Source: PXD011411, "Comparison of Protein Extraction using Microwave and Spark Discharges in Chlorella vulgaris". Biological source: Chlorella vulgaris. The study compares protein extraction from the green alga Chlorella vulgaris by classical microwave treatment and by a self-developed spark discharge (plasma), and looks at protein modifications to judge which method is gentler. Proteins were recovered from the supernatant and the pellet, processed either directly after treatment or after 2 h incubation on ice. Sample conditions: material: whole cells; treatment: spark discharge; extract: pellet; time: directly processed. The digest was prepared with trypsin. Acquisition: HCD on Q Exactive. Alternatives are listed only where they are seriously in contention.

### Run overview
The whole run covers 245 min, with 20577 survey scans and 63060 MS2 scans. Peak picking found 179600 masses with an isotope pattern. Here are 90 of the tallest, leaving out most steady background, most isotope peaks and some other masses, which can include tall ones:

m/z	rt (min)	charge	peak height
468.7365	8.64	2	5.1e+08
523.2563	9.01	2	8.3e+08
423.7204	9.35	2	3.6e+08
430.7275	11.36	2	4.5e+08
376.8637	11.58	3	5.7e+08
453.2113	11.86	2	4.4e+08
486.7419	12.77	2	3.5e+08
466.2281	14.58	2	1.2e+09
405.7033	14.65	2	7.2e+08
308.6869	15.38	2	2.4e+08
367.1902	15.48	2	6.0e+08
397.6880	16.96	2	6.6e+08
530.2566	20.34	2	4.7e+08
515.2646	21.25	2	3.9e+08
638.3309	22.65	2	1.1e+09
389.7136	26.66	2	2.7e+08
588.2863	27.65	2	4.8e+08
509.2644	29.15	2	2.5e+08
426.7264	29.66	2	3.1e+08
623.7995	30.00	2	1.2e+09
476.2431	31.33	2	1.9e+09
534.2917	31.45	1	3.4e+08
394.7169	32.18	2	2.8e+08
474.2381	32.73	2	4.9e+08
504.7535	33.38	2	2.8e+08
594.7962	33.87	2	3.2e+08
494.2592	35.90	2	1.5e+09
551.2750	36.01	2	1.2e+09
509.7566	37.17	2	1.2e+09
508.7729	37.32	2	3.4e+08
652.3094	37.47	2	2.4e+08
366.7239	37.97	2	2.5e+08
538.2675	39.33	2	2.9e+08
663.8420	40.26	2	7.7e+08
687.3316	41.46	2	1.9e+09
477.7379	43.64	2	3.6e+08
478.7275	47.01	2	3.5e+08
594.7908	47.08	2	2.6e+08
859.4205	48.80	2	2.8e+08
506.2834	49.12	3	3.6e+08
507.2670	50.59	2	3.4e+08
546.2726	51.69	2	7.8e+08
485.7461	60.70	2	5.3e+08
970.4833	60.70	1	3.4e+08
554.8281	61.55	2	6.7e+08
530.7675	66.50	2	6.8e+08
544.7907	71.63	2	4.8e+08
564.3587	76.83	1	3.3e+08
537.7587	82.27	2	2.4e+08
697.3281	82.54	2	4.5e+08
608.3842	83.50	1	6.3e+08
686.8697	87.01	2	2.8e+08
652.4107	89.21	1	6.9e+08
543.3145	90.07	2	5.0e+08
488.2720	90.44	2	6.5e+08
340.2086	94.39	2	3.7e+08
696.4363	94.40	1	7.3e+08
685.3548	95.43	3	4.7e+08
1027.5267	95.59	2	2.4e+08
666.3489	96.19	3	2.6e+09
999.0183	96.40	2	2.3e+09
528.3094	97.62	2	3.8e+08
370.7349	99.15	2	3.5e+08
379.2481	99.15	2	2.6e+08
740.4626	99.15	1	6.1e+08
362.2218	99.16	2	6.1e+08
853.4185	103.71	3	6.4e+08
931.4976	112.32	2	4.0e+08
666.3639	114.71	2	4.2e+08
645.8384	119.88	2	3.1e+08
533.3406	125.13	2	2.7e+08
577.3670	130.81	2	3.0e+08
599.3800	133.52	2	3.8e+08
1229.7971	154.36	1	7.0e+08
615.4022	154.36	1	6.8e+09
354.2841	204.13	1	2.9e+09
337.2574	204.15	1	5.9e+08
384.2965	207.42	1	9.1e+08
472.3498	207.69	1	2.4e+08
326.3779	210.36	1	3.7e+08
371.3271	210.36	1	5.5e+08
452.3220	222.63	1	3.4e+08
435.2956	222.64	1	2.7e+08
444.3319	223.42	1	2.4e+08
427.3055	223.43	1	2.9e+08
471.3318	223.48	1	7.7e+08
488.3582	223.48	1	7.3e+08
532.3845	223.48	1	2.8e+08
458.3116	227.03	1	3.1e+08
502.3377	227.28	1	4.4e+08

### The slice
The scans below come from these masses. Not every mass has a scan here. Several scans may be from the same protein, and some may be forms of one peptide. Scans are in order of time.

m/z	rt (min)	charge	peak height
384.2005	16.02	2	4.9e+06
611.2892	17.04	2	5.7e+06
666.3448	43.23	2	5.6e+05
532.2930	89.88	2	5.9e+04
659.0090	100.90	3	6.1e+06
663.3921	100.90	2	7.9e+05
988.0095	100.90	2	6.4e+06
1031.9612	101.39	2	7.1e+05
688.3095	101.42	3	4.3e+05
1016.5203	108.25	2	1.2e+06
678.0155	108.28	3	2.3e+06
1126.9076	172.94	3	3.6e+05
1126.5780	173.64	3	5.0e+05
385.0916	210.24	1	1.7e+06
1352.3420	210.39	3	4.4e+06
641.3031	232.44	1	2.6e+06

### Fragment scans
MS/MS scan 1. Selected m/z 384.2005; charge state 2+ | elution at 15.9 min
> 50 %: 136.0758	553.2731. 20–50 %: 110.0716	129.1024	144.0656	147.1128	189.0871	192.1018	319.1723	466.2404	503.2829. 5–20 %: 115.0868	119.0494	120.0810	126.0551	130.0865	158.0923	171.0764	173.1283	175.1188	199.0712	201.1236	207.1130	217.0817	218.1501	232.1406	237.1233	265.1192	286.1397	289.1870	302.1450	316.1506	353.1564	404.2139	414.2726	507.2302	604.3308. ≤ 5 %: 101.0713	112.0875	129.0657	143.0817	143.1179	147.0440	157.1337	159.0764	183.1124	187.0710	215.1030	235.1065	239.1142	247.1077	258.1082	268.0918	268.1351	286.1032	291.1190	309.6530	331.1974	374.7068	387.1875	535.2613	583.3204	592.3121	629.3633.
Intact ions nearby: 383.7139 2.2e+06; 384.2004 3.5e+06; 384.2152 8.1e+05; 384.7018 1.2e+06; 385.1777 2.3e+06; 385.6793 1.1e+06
Potential peptides:
- YTVDAAK (98%)
Fragment assignments:
* 129.1024 = y1-H2O+
* 130.0865 = y1-NH3+
* 136.0758 = Y immonium
* 147.1128 = y1+
* 201.1236 = y2-NH3+
* 218.1501 = y2+
* 237.1233 = a2+
* 247.1077 = b2-H2O+
* 258.1082 = int(DAA)
* 265.1192 = b2+
* 286.1397 = int(VDA)
* 289.1870 = y3+
* 316.1506 = int(TVD)
* 387.1875 = y4-NH3+
* 404.2139 = y4+
* 503.2829 = y5+
* 604.3308 = y6+

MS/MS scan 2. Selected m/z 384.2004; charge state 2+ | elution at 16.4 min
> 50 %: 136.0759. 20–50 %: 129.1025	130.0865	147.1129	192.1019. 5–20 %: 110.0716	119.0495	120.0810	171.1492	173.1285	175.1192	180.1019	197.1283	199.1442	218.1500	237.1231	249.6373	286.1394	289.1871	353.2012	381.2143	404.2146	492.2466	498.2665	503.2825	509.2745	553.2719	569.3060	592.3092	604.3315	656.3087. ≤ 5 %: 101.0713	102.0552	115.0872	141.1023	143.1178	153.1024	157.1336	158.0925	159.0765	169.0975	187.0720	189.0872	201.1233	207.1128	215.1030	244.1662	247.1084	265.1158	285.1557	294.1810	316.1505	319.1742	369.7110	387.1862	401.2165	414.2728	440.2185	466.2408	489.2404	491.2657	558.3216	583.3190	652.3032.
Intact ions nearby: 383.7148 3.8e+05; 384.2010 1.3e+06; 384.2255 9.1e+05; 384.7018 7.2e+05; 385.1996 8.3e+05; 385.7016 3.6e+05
The same precursor as scan 1. Shared peaks include that scan's b2+, y1+, y2+, y3+, y4+, y5+ and y6+.
Potential peptides:
- YTVDAAK (95%)
Fragment assignments:
* 129.1025 = y1-H2O+
* 130.0865 = y1-NH3+
* 136.0759 = Y immonium
* 147.1129 = y1+
* 159.0765 = int(DA-CO)
* 187.0720 = int(DA)
* 201.1233 = y2-NH3+
* 215.1030 = int(VD)
* 218.1500 = y2+
* 237.1231 = a2+
* 247.1084 = b2-H2O+
* 265.1158 = b2+
* 286.1394 = int(VDA)
* 289.1871 = y3+
* 316.1505 = int(TVD)
* 387.1862 = y4-NH3+
* 404.2146 = y4+
* 503.2825 = y5+
* 604.3315 = y6+

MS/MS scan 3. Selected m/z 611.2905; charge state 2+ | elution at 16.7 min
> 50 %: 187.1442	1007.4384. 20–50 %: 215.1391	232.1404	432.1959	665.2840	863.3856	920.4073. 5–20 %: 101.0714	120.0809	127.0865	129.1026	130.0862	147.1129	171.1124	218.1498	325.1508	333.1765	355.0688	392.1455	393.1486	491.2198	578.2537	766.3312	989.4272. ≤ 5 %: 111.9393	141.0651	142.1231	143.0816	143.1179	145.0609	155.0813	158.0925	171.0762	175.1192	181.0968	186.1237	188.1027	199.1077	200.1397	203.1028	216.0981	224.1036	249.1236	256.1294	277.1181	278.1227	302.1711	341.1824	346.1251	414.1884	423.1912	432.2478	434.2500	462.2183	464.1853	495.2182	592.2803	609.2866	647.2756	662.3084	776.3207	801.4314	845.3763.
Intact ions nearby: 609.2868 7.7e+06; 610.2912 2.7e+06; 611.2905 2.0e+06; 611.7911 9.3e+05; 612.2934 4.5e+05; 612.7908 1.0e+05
Potential peptides:
- TLSGPTSSGSDGR (99%)
Fragment assignments:
* 127.0865 = int(GP-CO)
* 145.0609 = int(SG)
* 155.0813 = int(GP)
* 158.0925 = y1-NH3+
* 171.1124 = int(PT-CO)
* 175.1192 = y1+
* 181.0968 = int(PT-H2O)
* 187.1442 = a2+
* 199.1077 = int(PT)
* 215.1391 = b2+
* 232.1404 = y2+
* 256.1294 = int(GPT)
* 302.1711 = b3+
* 341.1824 = b4-H2O+
* 423.1912 = y9-H2O++
* 432.1959 = y9++
* 491.2198 = y5+
* 495.2182 = y11-H2O++
* 578.2537 = y6+
* 647.2756 = y7-H2O+
* 665.2840 = y7+
* 766.3312 = y8+
* 845.3763 = y9-H2O+
* 863.3856 = y9+
* 920.4073 = y10+
* 989.4272 = y11-H2O+
* 1007.4384 = y11+

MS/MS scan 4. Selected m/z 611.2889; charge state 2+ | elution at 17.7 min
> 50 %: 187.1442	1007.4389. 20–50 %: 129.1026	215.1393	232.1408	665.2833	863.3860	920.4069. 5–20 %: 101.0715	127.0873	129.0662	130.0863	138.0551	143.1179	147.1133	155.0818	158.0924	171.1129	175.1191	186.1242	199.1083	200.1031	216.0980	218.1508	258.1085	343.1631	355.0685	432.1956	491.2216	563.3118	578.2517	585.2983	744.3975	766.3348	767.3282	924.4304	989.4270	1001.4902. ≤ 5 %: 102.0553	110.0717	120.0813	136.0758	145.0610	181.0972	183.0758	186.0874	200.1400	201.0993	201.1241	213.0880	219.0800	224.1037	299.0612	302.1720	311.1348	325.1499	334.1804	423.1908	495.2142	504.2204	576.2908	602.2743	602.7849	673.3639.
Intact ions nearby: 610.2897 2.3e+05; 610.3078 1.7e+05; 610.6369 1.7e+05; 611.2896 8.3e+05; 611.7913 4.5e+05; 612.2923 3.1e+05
Same precursor as scan 3. Shared peaks include scan 3's y5+, y6+, y7+, y8+, y9+, y9++, y10+ and y11+.
Potential peptides:
- TLSGPTSSGSDGR (99%)
Fragment assignments:
* 127.0873 = int(GP-CO)
* 145.0610 = int(SG)
* 155.0818 = int(GP)
* 158.0924 = y1-NH3+
* 171.1129 = int(PT-CO)
* 175.1191 = y1+
* 181.0972 = int(PT-H2O)
* 187.1442 = a2+
* 199.1083 = int(PT)
* 201.1241 = int(LS)
* 215.1393 = b2+
* 232.1408 = y2+
* 302.1720 = b3+
* 343.1631 = int(SGPT)
* 423.1908 = y9-H2O++
* 432.1956 = y9++
* 491.2216 = y5+
* 495.2142 = y11-H2O++
* 504.2204 = y11++
* 578.2517 = y6+
* 665.2833 = y7+
* 766.3348 = y8+
* 863.3860 = y9+
* 920.4069 = y10+
* 989.4270 = y11-H2O+
* 1007.4389 = y11+

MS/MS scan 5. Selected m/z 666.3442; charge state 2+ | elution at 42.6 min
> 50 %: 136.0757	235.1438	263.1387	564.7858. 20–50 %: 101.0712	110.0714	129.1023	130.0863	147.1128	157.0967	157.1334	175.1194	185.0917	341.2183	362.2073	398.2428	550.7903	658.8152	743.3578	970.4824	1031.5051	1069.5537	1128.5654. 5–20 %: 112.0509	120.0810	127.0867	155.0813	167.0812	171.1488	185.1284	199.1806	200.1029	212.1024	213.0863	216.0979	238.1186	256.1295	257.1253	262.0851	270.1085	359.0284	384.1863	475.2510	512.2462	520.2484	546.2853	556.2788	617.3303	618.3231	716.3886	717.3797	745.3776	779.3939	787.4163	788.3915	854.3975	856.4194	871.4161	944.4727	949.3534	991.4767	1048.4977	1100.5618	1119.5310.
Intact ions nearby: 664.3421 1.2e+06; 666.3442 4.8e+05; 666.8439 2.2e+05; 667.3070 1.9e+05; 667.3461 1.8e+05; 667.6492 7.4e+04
Potential peptides:
- VYVVQSEEGPPK (99%)
Fragment assignments:
* 101.0712 = Q immonium
* 129.1023 = y1-H2O+
* 130.0863 = y1-NH3+
* 136.0757 = Y immonium
* 147.1128 = y1+
* 235.1438 = a2+
* 263.1387 = b2+
* 341.2183 = y3+
* 362.2073 = b3+
* 398.2428 = y4+
* 743.3578 = y7+
* 854.3975 = y8-NH3+
* 871.4161 = y8+
* 970.4824 = y9+
* 991.4767 = b9+
* 1069.5537 = y10+

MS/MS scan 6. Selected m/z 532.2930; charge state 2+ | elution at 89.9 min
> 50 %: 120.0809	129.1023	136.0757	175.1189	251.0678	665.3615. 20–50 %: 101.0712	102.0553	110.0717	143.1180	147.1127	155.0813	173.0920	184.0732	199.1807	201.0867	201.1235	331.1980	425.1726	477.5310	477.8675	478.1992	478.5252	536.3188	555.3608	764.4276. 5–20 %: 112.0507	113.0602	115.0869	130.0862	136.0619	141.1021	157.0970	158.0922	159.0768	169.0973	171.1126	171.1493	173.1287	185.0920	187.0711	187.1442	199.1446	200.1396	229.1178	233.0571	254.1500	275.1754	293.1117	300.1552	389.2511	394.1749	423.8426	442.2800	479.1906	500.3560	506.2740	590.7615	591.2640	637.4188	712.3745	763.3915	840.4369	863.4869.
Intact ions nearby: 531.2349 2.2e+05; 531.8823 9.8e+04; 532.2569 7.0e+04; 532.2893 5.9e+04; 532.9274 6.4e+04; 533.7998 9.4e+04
Potential peptides:
- EAVVEFLTR (99%)
Fragment assignments:
* 102.0553 = a1+
* 120.0809 = F immonium
* 158.0922 = y1-NH3+
* 173.0920 = a2+
* 175.1189 = y1+
* 201.0867 = b2+
* 300.1552 = b3+
* 389.2511 = y3+
* 536.3188 = y4+
* 665.3615 = y5+
* 764.4276 = y6+

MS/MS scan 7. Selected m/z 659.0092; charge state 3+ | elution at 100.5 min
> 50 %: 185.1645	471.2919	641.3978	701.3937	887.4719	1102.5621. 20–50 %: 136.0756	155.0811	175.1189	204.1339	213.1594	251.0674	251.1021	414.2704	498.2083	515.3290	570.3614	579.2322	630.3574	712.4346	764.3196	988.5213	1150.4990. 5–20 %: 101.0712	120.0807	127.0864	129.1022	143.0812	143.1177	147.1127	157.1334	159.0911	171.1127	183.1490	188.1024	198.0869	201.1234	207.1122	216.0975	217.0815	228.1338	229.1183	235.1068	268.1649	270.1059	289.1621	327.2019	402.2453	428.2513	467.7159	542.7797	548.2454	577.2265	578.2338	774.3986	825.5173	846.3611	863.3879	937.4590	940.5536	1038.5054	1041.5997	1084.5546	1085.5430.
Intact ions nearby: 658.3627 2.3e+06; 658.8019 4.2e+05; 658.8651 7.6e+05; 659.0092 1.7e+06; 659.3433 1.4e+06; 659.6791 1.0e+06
Potential peptides:
- YAANQTDVATDLAAVGPLGK (99%)
Fragment assignments:
* 101.0712 = Q immonium
* 129.1022 = y1-H2O+
* 136.0756 = Y immonium
* 147.1127 = y1+
* 204.1339 = y2+
* 207.1122 = a2+
* 228.1338 = int(AVG)
* 235.1068 = b2+
* 268.1649 = int(GPL)
* 414.2704 = y4+
* 471.2919 = y5+
* 548.2454 = b5+
* 570.3614 = y6+
* 641.3978 = y7+
* 712.4346 = y8+
* 764.3196 = b7+
* 825.5173 = y9+
* 846.3611 = b8-NH3+
* 863.3879 = b8+
* 1041.5997 = y11+
* 1150.4990 = b11+
Further peaks fit a co-eluting peptide: VINTWADIINR (2+), giving y1+ 175.1189, b2+ 213.1594, y2+ 289.1621, b3+ 327.2019, y3+ 402.2453, b4+ 428.2513, y4+ 515.3290, y5+ 630.3574, y6+ 701.3937, y7+ 887.4719, y8+ 988.5213, y9+ 1102.5621

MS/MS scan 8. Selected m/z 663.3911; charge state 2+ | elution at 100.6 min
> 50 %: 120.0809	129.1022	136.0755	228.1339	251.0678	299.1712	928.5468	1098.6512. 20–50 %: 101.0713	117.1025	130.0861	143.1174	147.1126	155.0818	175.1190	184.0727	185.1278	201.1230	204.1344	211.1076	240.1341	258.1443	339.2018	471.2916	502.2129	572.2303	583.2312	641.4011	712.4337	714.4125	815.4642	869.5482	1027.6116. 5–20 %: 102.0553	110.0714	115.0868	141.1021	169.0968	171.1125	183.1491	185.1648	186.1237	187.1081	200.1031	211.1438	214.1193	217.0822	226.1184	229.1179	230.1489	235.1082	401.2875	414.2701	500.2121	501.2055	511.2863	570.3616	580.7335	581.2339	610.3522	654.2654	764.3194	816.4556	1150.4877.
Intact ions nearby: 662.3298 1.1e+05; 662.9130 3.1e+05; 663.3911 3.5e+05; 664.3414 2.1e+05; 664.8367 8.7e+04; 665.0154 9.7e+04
Potential peptides:
- VQAVITPTDLLR (98%)
Fragment assignments:
* 101.0713 = Q immonium
* 175.1190 = y1+
* 211.1076 = b2-NH3+
* 228.1339 = b2+
* 299.1712 = b3+
* 401.2875 = y3+
* 714.4125 = y6+
* 815.4642 = y7+
* 928.5468 = y8+
* 1027.6116 = y9+
* 1098.6512 = y10+

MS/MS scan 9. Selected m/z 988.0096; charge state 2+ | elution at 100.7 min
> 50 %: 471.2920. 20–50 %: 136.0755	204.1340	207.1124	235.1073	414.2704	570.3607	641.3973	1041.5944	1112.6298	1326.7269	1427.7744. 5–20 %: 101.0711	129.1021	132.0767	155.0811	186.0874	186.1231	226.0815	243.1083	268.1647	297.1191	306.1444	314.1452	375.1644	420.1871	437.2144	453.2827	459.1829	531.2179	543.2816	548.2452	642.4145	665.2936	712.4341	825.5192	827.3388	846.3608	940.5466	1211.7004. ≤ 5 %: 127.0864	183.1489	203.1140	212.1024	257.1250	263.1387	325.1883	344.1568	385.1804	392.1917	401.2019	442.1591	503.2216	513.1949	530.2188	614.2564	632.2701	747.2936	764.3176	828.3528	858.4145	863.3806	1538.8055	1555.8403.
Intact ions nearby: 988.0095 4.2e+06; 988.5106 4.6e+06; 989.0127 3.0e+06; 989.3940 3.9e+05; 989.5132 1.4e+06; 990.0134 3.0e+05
The same neutral mass as scan 7, at another charge and at about the same time. Shared peaks include that scan's y2+, y4+, y5+, y6+, y7+, y8+, y9+ and y11+.
Potential peptides:
- YAANQTDVATDLAAVGPLGK (99%)
Fragment assignments:
* 101.0711 = Q immonium
* 127.0864 = int(GP-CO)
* 129.1021 = y1-H2O+
* 136.0755 = Y immonium
* 155.0811 = int(GP)
* 186.0874 = int(AN)
* 186.1231 = y2-H2O+
* 204.1340 = y2+
* 207.1124 = a2+
* 235.1073 = b2+
* 243.1083 = int(NQ)
* 257.1250 = int(AAN)
* 268.1647 = int(GPL)
* 306.1444 = b3+
* 314.1452 = int(ANQ)
* 325.1883 = int(AVGP)
* 344.1568 = int(NQT)
* 385.1804 = int(AANQ)
* 392.1917 = a4+
* 401.2019 = int(ATDL)
* 414.2704 = y4+
* 420.1871 = b4+
* 459.1829 = int(NQTD)
* 471.2920 = y5+
* 531.2179 = b5-NH3+
* 548.2452 = b5+
* 570.3607 = y6+
* 632.2701 = b6-NH3+
* 641.3973 = y7+
* 712.4341 = y8+
* 747.2936 = b7-NH3+
* 764.3176 = b7+
* 825.5192 = y9+
* 846.3608 = b8-NH3+
* 863.3806 = b8+
* 940.5466 = y10+
* 1041.5944 = y11+
* 1112.6298 = y12+
* 1211.7004 = y13+
* 1326.7269 = y14+
* 1427.7744 = y15+
* 1538.8055 = y16-NH3+
* 1555.8403 = y16+

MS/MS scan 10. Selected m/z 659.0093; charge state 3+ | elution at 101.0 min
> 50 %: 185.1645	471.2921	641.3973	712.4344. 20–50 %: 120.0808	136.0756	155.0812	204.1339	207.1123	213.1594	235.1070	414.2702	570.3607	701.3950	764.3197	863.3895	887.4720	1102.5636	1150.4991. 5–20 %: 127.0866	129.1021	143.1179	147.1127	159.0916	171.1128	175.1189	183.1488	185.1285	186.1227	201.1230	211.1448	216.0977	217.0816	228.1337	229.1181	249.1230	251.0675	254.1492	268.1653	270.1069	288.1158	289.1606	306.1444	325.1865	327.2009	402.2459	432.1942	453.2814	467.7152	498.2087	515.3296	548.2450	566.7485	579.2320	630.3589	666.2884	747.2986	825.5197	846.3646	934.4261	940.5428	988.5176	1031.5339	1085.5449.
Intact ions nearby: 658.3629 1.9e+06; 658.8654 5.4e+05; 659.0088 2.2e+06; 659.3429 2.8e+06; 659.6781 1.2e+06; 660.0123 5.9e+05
Same precursor as scan 7. Recurring here: scan 7's y1+, y2+, y4+, y5+, y6+, y7+, y8+ and y9+.
Potential peptides:
- YAANQTDVATDLAAVGPLGK (99%)
Fragment assignments:
* 127.0866 = int(GP-CO)
* 129.1021 = y1-H2O+
* 136.0756 = Y immonium
* 143.1179 = int(VA-CO)
* 147.1127 = y1+
* 155.0812 = int(GP)
* 171.1128 = int(VA)
* 183.1488 = int(PL-CO)
* 185.1285 = int(LA)
* 186.1227 = y2-H2O+
* 201.1230 = int(DL-CO)
* 204.1339 = y2+
* 207.1123 = a2+
* 211.1448 = int(PL)
* 217.0816 = int(TD)
* 228.1337 = int(AVG)
* 229.1181 = int(DL)
* 235.1070 = b2+
* 254.1492 = int(VGP)
* 268.1653 = int(GPL)
* 306.1444 = b3+
* 325.1865 = int(AVGP)
* 414.2702 = y4+
* 471.2921 = y5+
* 548.2450 = b5+
* 570.3607 = y6+
* 641.3973 = y7+
* 712.4344 = y8+
* 747.2986 = b7-NH3+
* 764.3197 = b7+
* 825.5197 = y9+
* 846.3646 = b8-NH3+
* 863.3895 = b8+
* 934.4261 = b9+
* 940.5428 = y10+
* 1150.4991 = b11+
Further peaks fit a co-eluting peptide: VINTWADIINR (2+), giving y1+ 175.1189, b2+ 213.1594, y2+ 289.1606, b3+ 327.2009, y3+ 402.2459, y4+ 515.3296, y5+ 630.3589, y6+ 701.3950, y7+ 887.4720, y8+ 988.5176, y9+ 1102.5636

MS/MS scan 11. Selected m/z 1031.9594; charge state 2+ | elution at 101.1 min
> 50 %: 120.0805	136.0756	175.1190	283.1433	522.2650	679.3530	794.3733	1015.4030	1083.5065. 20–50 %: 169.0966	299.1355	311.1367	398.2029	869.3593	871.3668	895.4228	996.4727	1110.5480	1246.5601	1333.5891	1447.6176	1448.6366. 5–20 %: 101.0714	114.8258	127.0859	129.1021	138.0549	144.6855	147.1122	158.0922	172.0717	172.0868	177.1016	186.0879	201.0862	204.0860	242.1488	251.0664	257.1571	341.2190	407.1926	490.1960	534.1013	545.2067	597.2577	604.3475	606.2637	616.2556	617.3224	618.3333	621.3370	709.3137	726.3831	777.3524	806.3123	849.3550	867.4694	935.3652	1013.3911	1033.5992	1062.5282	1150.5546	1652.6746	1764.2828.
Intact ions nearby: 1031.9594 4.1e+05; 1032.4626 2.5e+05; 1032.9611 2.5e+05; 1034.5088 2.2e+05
Potential peptides:
- YFTGFNSYSTTN(+0.98)GNSFVR (98%)
Fragment assignments:
* 120.0805 = F immonium
* 136.0756 = Y immonium
* 158.0922 = y1-NH3+
* 172.0717 = int(GN)
* 175.1190 = y1+
* 257.1571 = y2-NH3+
* 283.1433 = a2+
* 311.1367 = b2+
* 679.3530 = y6+
* 777.3524 = y7-NH3+
* 794.3733 = y7+
* 895.4228 = y8+
* 996.4727 = y9+
* 1083.5065 = y10+
* 1246.5601 = y11+
* 1333.5891 = y12+
* 1447.6176 = y13+

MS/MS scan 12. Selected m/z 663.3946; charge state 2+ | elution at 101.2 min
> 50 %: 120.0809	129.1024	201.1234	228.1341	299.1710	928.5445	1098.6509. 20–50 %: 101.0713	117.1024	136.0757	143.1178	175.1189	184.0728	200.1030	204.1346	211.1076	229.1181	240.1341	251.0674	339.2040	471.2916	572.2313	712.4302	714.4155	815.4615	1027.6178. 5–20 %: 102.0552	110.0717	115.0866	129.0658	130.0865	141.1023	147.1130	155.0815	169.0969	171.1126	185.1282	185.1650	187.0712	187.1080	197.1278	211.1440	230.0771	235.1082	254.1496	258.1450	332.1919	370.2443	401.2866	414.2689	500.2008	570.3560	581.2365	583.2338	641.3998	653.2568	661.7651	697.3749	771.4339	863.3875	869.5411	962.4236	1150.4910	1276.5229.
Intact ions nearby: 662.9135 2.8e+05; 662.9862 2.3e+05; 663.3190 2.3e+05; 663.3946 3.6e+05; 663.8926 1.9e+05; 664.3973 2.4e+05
The same precursor as scan 8. Recurring here: that scan's b3+, y1+, y3+, y6+, y7+, y8+, y9+ and y10+.
Potential peptides:
- VQAVITPTDLLR (99%)
Fragment assignments:
* 101.0713 = Q immonium
* 175.1189 = y1+
* 211.1076 = b2-NH3+
* 228.1341 = b2+
* 299.1710 = b3+
* 401.2866 = y3+
* 714.4155 = y6+
* 815.4615 = y7+
* 928.5445 = y8+
* 1027.6178 = y9+
* 1098.6509 = y10+

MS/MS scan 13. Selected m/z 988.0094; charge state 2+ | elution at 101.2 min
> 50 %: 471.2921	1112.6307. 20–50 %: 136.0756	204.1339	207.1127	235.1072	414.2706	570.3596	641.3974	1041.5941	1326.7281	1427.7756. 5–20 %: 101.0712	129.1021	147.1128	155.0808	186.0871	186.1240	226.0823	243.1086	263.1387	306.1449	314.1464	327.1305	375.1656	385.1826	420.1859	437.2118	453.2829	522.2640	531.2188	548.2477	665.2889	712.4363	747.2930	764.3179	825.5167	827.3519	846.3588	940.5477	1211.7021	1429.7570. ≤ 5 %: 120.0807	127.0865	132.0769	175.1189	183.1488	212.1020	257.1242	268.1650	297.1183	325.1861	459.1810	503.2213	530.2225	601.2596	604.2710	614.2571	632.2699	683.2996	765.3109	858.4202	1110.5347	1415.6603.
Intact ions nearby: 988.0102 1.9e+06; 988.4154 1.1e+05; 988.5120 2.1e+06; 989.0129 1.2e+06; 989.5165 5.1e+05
Same precursor as scan 9. The peaks in common include that scan's y8+, y9+, y10+, y11+, y12+, y13+, y14+ and y15+.
Potential peptides:
- YAANQTDVATDLAAVGPLGK (99%)
Fragment assignments:
* 101.0712 = Q immonium
* 127.0865 = int(GP-CO)
* 129.1021 = y1-H2O+
* 136.0756 = Y immonium
* 147.1128 = y1+
* 155.0808 = int(GP)
* 186.0871 = int(AN)
* 186.1240 = y2-H2O+
* 204.1339 = y2+
* 207.1127 = a2+
* 235.1072 = b2+
* 243.1086 = int(NQ)
* 257.1242 = int(AAN)
* 268.1650 = int(GPL)
* 306.1449 = b3+
* 314.1464 = int(ANQ)
* 325.1861 = int(AVGP)
* 385.1826 = int(AANQ)
* 414.2706 = y4+
* 420.1859 = b4+
* 459.1810 = int(NQTD)
* 471.2921 = y5+
* 531.2188 = b5-NH3+
* 548.2477 = b5+
* 570.3596 = y6+
* 632.2699 = b6-NH3+
* 641.3974 = y7+
* 712.4363 = y8+
* 747.2930 = b7-NH3+
* 764.3179 = b7+
* 825.5167 = y9+
* 846.3588 = b8-NH3+
* 940.5477 = y10+
* 1041.5941 = y11+
* 1112.6307 = y12+
* 1211.7021 = y13+
* 1326.7281 = y14+
* 1427.7756 = y15+

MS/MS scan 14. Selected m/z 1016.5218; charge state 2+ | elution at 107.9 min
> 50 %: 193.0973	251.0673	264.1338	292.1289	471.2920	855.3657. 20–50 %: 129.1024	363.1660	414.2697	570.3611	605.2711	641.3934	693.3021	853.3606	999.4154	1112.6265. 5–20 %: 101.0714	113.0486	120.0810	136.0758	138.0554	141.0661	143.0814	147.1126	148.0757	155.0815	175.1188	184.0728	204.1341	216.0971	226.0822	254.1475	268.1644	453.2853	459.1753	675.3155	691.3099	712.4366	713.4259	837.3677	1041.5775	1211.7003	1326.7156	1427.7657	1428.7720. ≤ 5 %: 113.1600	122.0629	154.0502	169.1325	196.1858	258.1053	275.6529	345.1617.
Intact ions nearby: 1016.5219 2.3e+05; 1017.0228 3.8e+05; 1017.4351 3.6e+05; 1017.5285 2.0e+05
Relative to scan 10, this peptide measures about 57.02 Da heavier. Shared peaks include that scan's y1+, y2+, y4+, y5+, y6+, y7+ and y8+. Shifted by that mass: that scan's b2+ to 292.1289, b3+ to 363.1660, b5+ to 605.2711.
Potential peptides:
- (+57.02)-YAANQTDVATDLAAVGPLGK (70%)
Fragment assignments:
* 101.0714 = Q immonium
* 129.1024 = y1-H2O+
* 136.0758 = Y immonium
* 143.0814 = int(AA)
* 147.1126 = y1+
* 155.0815 = int(GP)
* 193.0973 = a1+
* 204.1341 = y2+
* 254.1475 = int(VGP)
* 264.1338 = a2+
* 268.1644 = int(GPL)
* 292.1289 = b2+
* 363.1660 = b3+
* 414.2697 = y4+
* 471.2920 = y5+
* 570.3611 = y6+
* 605.2711 = b5+
* 641.3934 = y7+
* 712.4366 = y8+
* 1112.6265 = y12+
* 1211.7003 = y13+
* 1326.7156 = y14+
* 1427.7657 = y15+
* 1428.7720 = y15+ isotope

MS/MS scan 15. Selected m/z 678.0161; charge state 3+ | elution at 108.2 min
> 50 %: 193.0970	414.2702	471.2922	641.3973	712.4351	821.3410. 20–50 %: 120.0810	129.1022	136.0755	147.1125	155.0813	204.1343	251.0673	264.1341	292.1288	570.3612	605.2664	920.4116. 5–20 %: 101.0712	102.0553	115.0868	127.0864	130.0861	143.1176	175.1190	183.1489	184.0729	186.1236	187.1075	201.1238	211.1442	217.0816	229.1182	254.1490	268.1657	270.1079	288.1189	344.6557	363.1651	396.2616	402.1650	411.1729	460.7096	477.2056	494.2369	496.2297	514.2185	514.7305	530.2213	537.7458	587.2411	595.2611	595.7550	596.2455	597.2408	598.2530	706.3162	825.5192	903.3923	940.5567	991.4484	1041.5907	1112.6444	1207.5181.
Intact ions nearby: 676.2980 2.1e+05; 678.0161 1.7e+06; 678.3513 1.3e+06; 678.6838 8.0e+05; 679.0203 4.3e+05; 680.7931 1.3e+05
Compared with scan 10, this peptide measures about 57.02 Da heavier. Shared peaks include scan 10's y1+, y2+, y4+, y5+, y6+, y7+, y8+ and y9+. Moved by the same mass: that scan's b2+ to 292.1288, b3+ to 363.1651, b5+ to 605.2664, b7+ to 821.3410, b8+ to 920.4116.
Potential peptides:
- (+57.02)-YAANQTDVATDLAAVGPLGK (70%)
Fragment assignments:
* 101.0712 = Q immonium
* 127.0864 = int(GP-CO)
* 129.1022 = y1-H2O+
* 130.0861 = y1-NH3+
* 136.0755 = Y immonium
* 147.1125 = y1+
* 155.0813 = int(GP)
* 183.1489 = int(PL-CO)
* 186.1236 = y2-H2O+
* 187.1075 = y2-NH3+
* 193.0970 = a1+
* 201.1238 = int(DL-CO)
* 204.1343 = y2+
* 211.1442 = int(PL)
* 217.0816 = int(TD)
* 229.1182 = int(DL)
* 254.1490 = int(VGP)
* 264.1341 = a2+
* 268.1657 = int(GPL)
* 270.1079 = int(ATD-H2O)
* 288.1189 = int(ATD)
* 292.1288 = b2+
* 363.1651 = b3+
* 396.2616 = y4-H2O+
* 414.2702 = y4+
* 471.2922 = y5+
* 477.2056 = b4+
* 570.3612 = y6+
* 605.2664 = b5+
* 641.3973 = y7+
* 706.3162 = b6+
* 712.4351 = y8+
* 821.3410 = b7+
* 825.5192 = y9+
* 903.3923 = b8-NH3+
* 920.4116 = b8+
* 991.4484 = b9+
* 1041.5907 = y11+
* 1207.5181 = b11+

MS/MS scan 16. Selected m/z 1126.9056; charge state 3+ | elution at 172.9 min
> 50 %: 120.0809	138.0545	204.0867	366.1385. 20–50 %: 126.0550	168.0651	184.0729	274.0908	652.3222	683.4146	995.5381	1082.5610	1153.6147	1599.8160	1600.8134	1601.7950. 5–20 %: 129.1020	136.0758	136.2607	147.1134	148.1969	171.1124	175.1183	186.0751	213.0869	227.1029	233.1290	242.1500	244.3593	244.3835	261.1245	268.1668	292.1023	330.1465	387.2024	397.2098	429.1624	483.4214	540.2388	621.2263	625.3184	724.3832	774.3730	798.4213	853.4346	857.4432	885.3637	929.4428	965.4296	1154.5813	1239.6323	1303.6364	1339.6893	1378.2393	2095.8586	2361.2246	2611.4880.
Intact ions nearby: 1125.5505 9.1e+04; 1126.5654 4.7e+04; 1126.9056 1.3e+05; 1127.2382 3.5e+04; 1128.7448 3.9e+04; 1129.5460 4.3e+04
Potential peptides:
- VAGQDSVSLLTLSEETFPYSVASGTLVDLSYK isolated at M+2 (90%)
Fragment assignments:
* 120.0809 = F immonium
* 129.1020 = y1-H2O+
* 136.0758 = Y immonium
* 147.1134 = y1+
* 171.1124 = b2+
* 397.2098 = y3+
* 540.2388 = b6-H2O+
* 625.3184 = y5+
* 724.3832 = y6+
* 857.4432 = b9+
* 995.5381 = y9+
* 1082.5610 = y10+
* 1153.6147 = y11+
* 1339.6893 = y13+
* 1599.8160 = y15+
* 1600.8134 = y15+ isotope

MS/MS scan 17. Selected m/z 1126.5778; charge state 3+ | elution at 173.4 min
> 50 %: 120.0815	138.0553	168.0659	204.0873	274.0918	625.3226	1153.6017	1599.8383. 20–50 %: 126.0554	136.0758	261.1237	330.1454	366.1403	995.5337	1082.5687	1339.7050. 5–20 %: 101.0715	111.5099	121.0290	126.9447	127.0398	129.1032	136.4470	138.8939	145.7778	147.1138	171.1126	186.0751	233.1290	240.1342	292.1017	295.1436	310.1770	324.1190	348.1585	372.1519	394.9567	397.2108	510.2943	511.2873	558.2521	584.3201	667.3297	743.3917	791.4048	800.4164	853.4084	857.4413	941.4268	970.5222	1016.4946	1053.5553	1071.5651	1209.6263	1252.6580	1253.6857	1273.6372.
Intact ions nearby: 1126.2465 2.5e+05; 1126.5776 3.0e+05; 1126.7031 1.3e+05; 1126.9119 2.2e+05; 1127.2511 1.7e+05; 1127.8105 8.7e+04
Potential peptides:
- VAGQDSVSLLTLSEETFPYSVASGTLVDLSYK isolated at M+1 (99%)
Fragment assignments:
* 101.0715 = Q immonium
* 120.0815 = F immonium
* 129.1032 = y1-H2O+
* 136.0758 = Y immonium
* 147.1138 = y1+
* 171.1126 = b2+
* 233.1290 = int(PY-CO)
* 261.1237 = int(PY)
* 310.1770 = y2+
* 330.1454 = int(PYS-H2O)
* 348.1585 = int(PYS)
* 372.1519 = int(AGQD)
* 397.2108 = y3+
* 510.2943 = y4+
* 558.2521 = b6+
* 625.3226 = y5+
* 743.3917 = y14-NH3++
* 791.4048 = y15-H2O++
* 800.4164 = y15++
* 857.4413 = b9+
* 970.5222 = b10+
* 995.5337 = y9+
* 1053.5553 = b11-H2O+
* 1071.5651 = b11+
* 1082.5687 = y10+
* 1153.6017 = y11+
* 1252.6580 = y12+
* 1253.6857 = b13-H2O+
* 1339.7050 = y13+
* 1599.8383 = y15+

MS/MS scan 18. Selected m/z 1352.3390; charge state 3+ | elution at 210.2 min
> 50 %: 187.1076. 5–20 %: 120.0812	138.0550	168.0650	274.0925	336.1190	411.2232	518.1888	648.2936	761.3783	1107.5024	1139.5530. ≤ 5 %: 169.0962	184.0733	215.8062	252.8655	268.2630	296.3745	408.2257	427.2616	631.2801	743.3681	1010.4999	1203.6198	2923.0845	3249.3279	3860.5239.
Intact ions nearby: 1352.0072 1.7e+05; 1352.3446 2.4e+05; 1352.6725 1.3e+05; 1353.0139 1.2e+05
Potential peptides:
- QAYGDLIPAEILGPSSSAPEGFGELYDVLNSFLSTGAVPA isolated at M+2 (55%)
- QAYGDLIPAEILGPSSSAPEGFGELYDVLN(+0.98)SFLSTGAVPA isolated at M+1 (5%)
The extra dalton could be deamidation or an isotope peak.
Fragment assignments for the first candidate:
* 120.0812 = F immonium
* 169.0962 = y2-H2O+
* 187.1076 = y2+
* 336.1190 = int(YGD)
* 411.2232 = int(IPAE)
* 518.1888 = b5-NH3+
* 631.2801 = b6-NH3+
* 648.2936 = b6+
* 743.3681 = b7-H2O+
* 761.3783 = b7+

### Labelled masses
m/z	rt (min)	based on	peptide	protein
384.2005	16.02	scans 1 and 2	YTVDAAK	Ysc84 actin-binding domain-containing protein (A0A9D4TN41)
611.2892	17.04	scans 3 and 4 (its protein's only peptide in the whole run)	TLSGPTSSGSDGR	Uncharacterized protein (A0A9D4Z0I8) (rests on one peptide)
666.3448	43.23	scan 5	VYVVQSEEGPPK	CBS domain-containing protein (A0A9D4TNC1)
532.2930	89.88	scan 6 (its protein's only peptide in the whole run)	EAVVEFLTR	Uncharacterized protein (A0A9D4TJ95) (rests on one peptide)
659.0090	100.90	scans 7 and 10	YAANQTDVATDLAAVGPLGK	Ysc84 actin-binding domain-containing protein (A0A9D4TN41)
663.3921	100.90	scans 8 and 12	VQAVITPTDLLR	CBS domain-containing protein (A0A9D4TNC1)
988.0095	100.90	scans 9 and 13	YAANQTDVATDLAAVGPLGK	Ysc84 actin-binding domain-containing protein (A0A9D4TN41)
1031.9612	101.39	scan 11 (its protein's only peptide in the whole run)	YFTGFNSYSTTN(+0.98)GNSFVR	Uncharacterized protein (A0A9D4Z0I8) (rests on one peptide)
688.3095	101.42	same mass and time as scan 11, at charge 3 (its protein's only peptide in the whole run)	YFTGFNSYSTTN(+0.98)GNSFVR	Uncharacterized protein (A0A9D4Z0I8) (rests on one peptide)
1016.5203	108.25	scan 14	(+57.02)-YAANQTDVATDLAAVGPLGK (uncertain)	Ysc84 actin-binding domain-containing protein (A0A9D4TN41), if the peptide is right
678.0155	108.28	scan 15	(+57.02)-YAANQTDVATDLAAVGPLGK (uncertain)	Ysc84 actin-binding domain-containing protein (A0A9D4TN41), if the peptide is right
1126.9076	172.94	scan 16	VAGQDSVSLLTLSEETFPYSVASGTLVDLSYK isolated at M+2	Ysc84 actin-binding domain-containing protein (A0A9D4TN41)
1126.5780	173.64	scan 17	VAGQDSVSLLTLSEETFPYSVASGTLVDLSYK isolated at M+1	Ysc84 actin-binding domain-containing protein (A0A9D4TN41)
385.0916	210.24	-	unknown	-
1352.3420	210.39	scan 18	QAYGDLIPAEILGPSSSAPEGFGELYDVLNSFLSTGAVPA isolated at M+2 (uncertain)	Ysc84 actin-binding domain-containing protein (A0A9D4TN41), if the peptide is right
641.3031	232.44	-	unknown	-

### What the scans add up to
- Scans 1, 2, 7, 9, 10, 13, 16 and 17: 3 peptides of Ysc84 actin-binding domain-containing protein (D9Q98_010140, A0A9D4TN41). These scans cover residues 106-157 and 161-167 of its 209 residues. Scans 14, 15 and 18 may belong here too.
- Scans 3, 4 and 11: 2 peptides of Uncharacterized protein (D9Q98_002031, A0A9D4Z0I8). These scans cover residues 137-167 of its 292 residues.
- Scans 5, 8 and 12: 2 peptides of CBS domain-containing protein (D9Q98_005760, A0A9D4TNC1). These scans cover residues 346-369 of its 375 residues.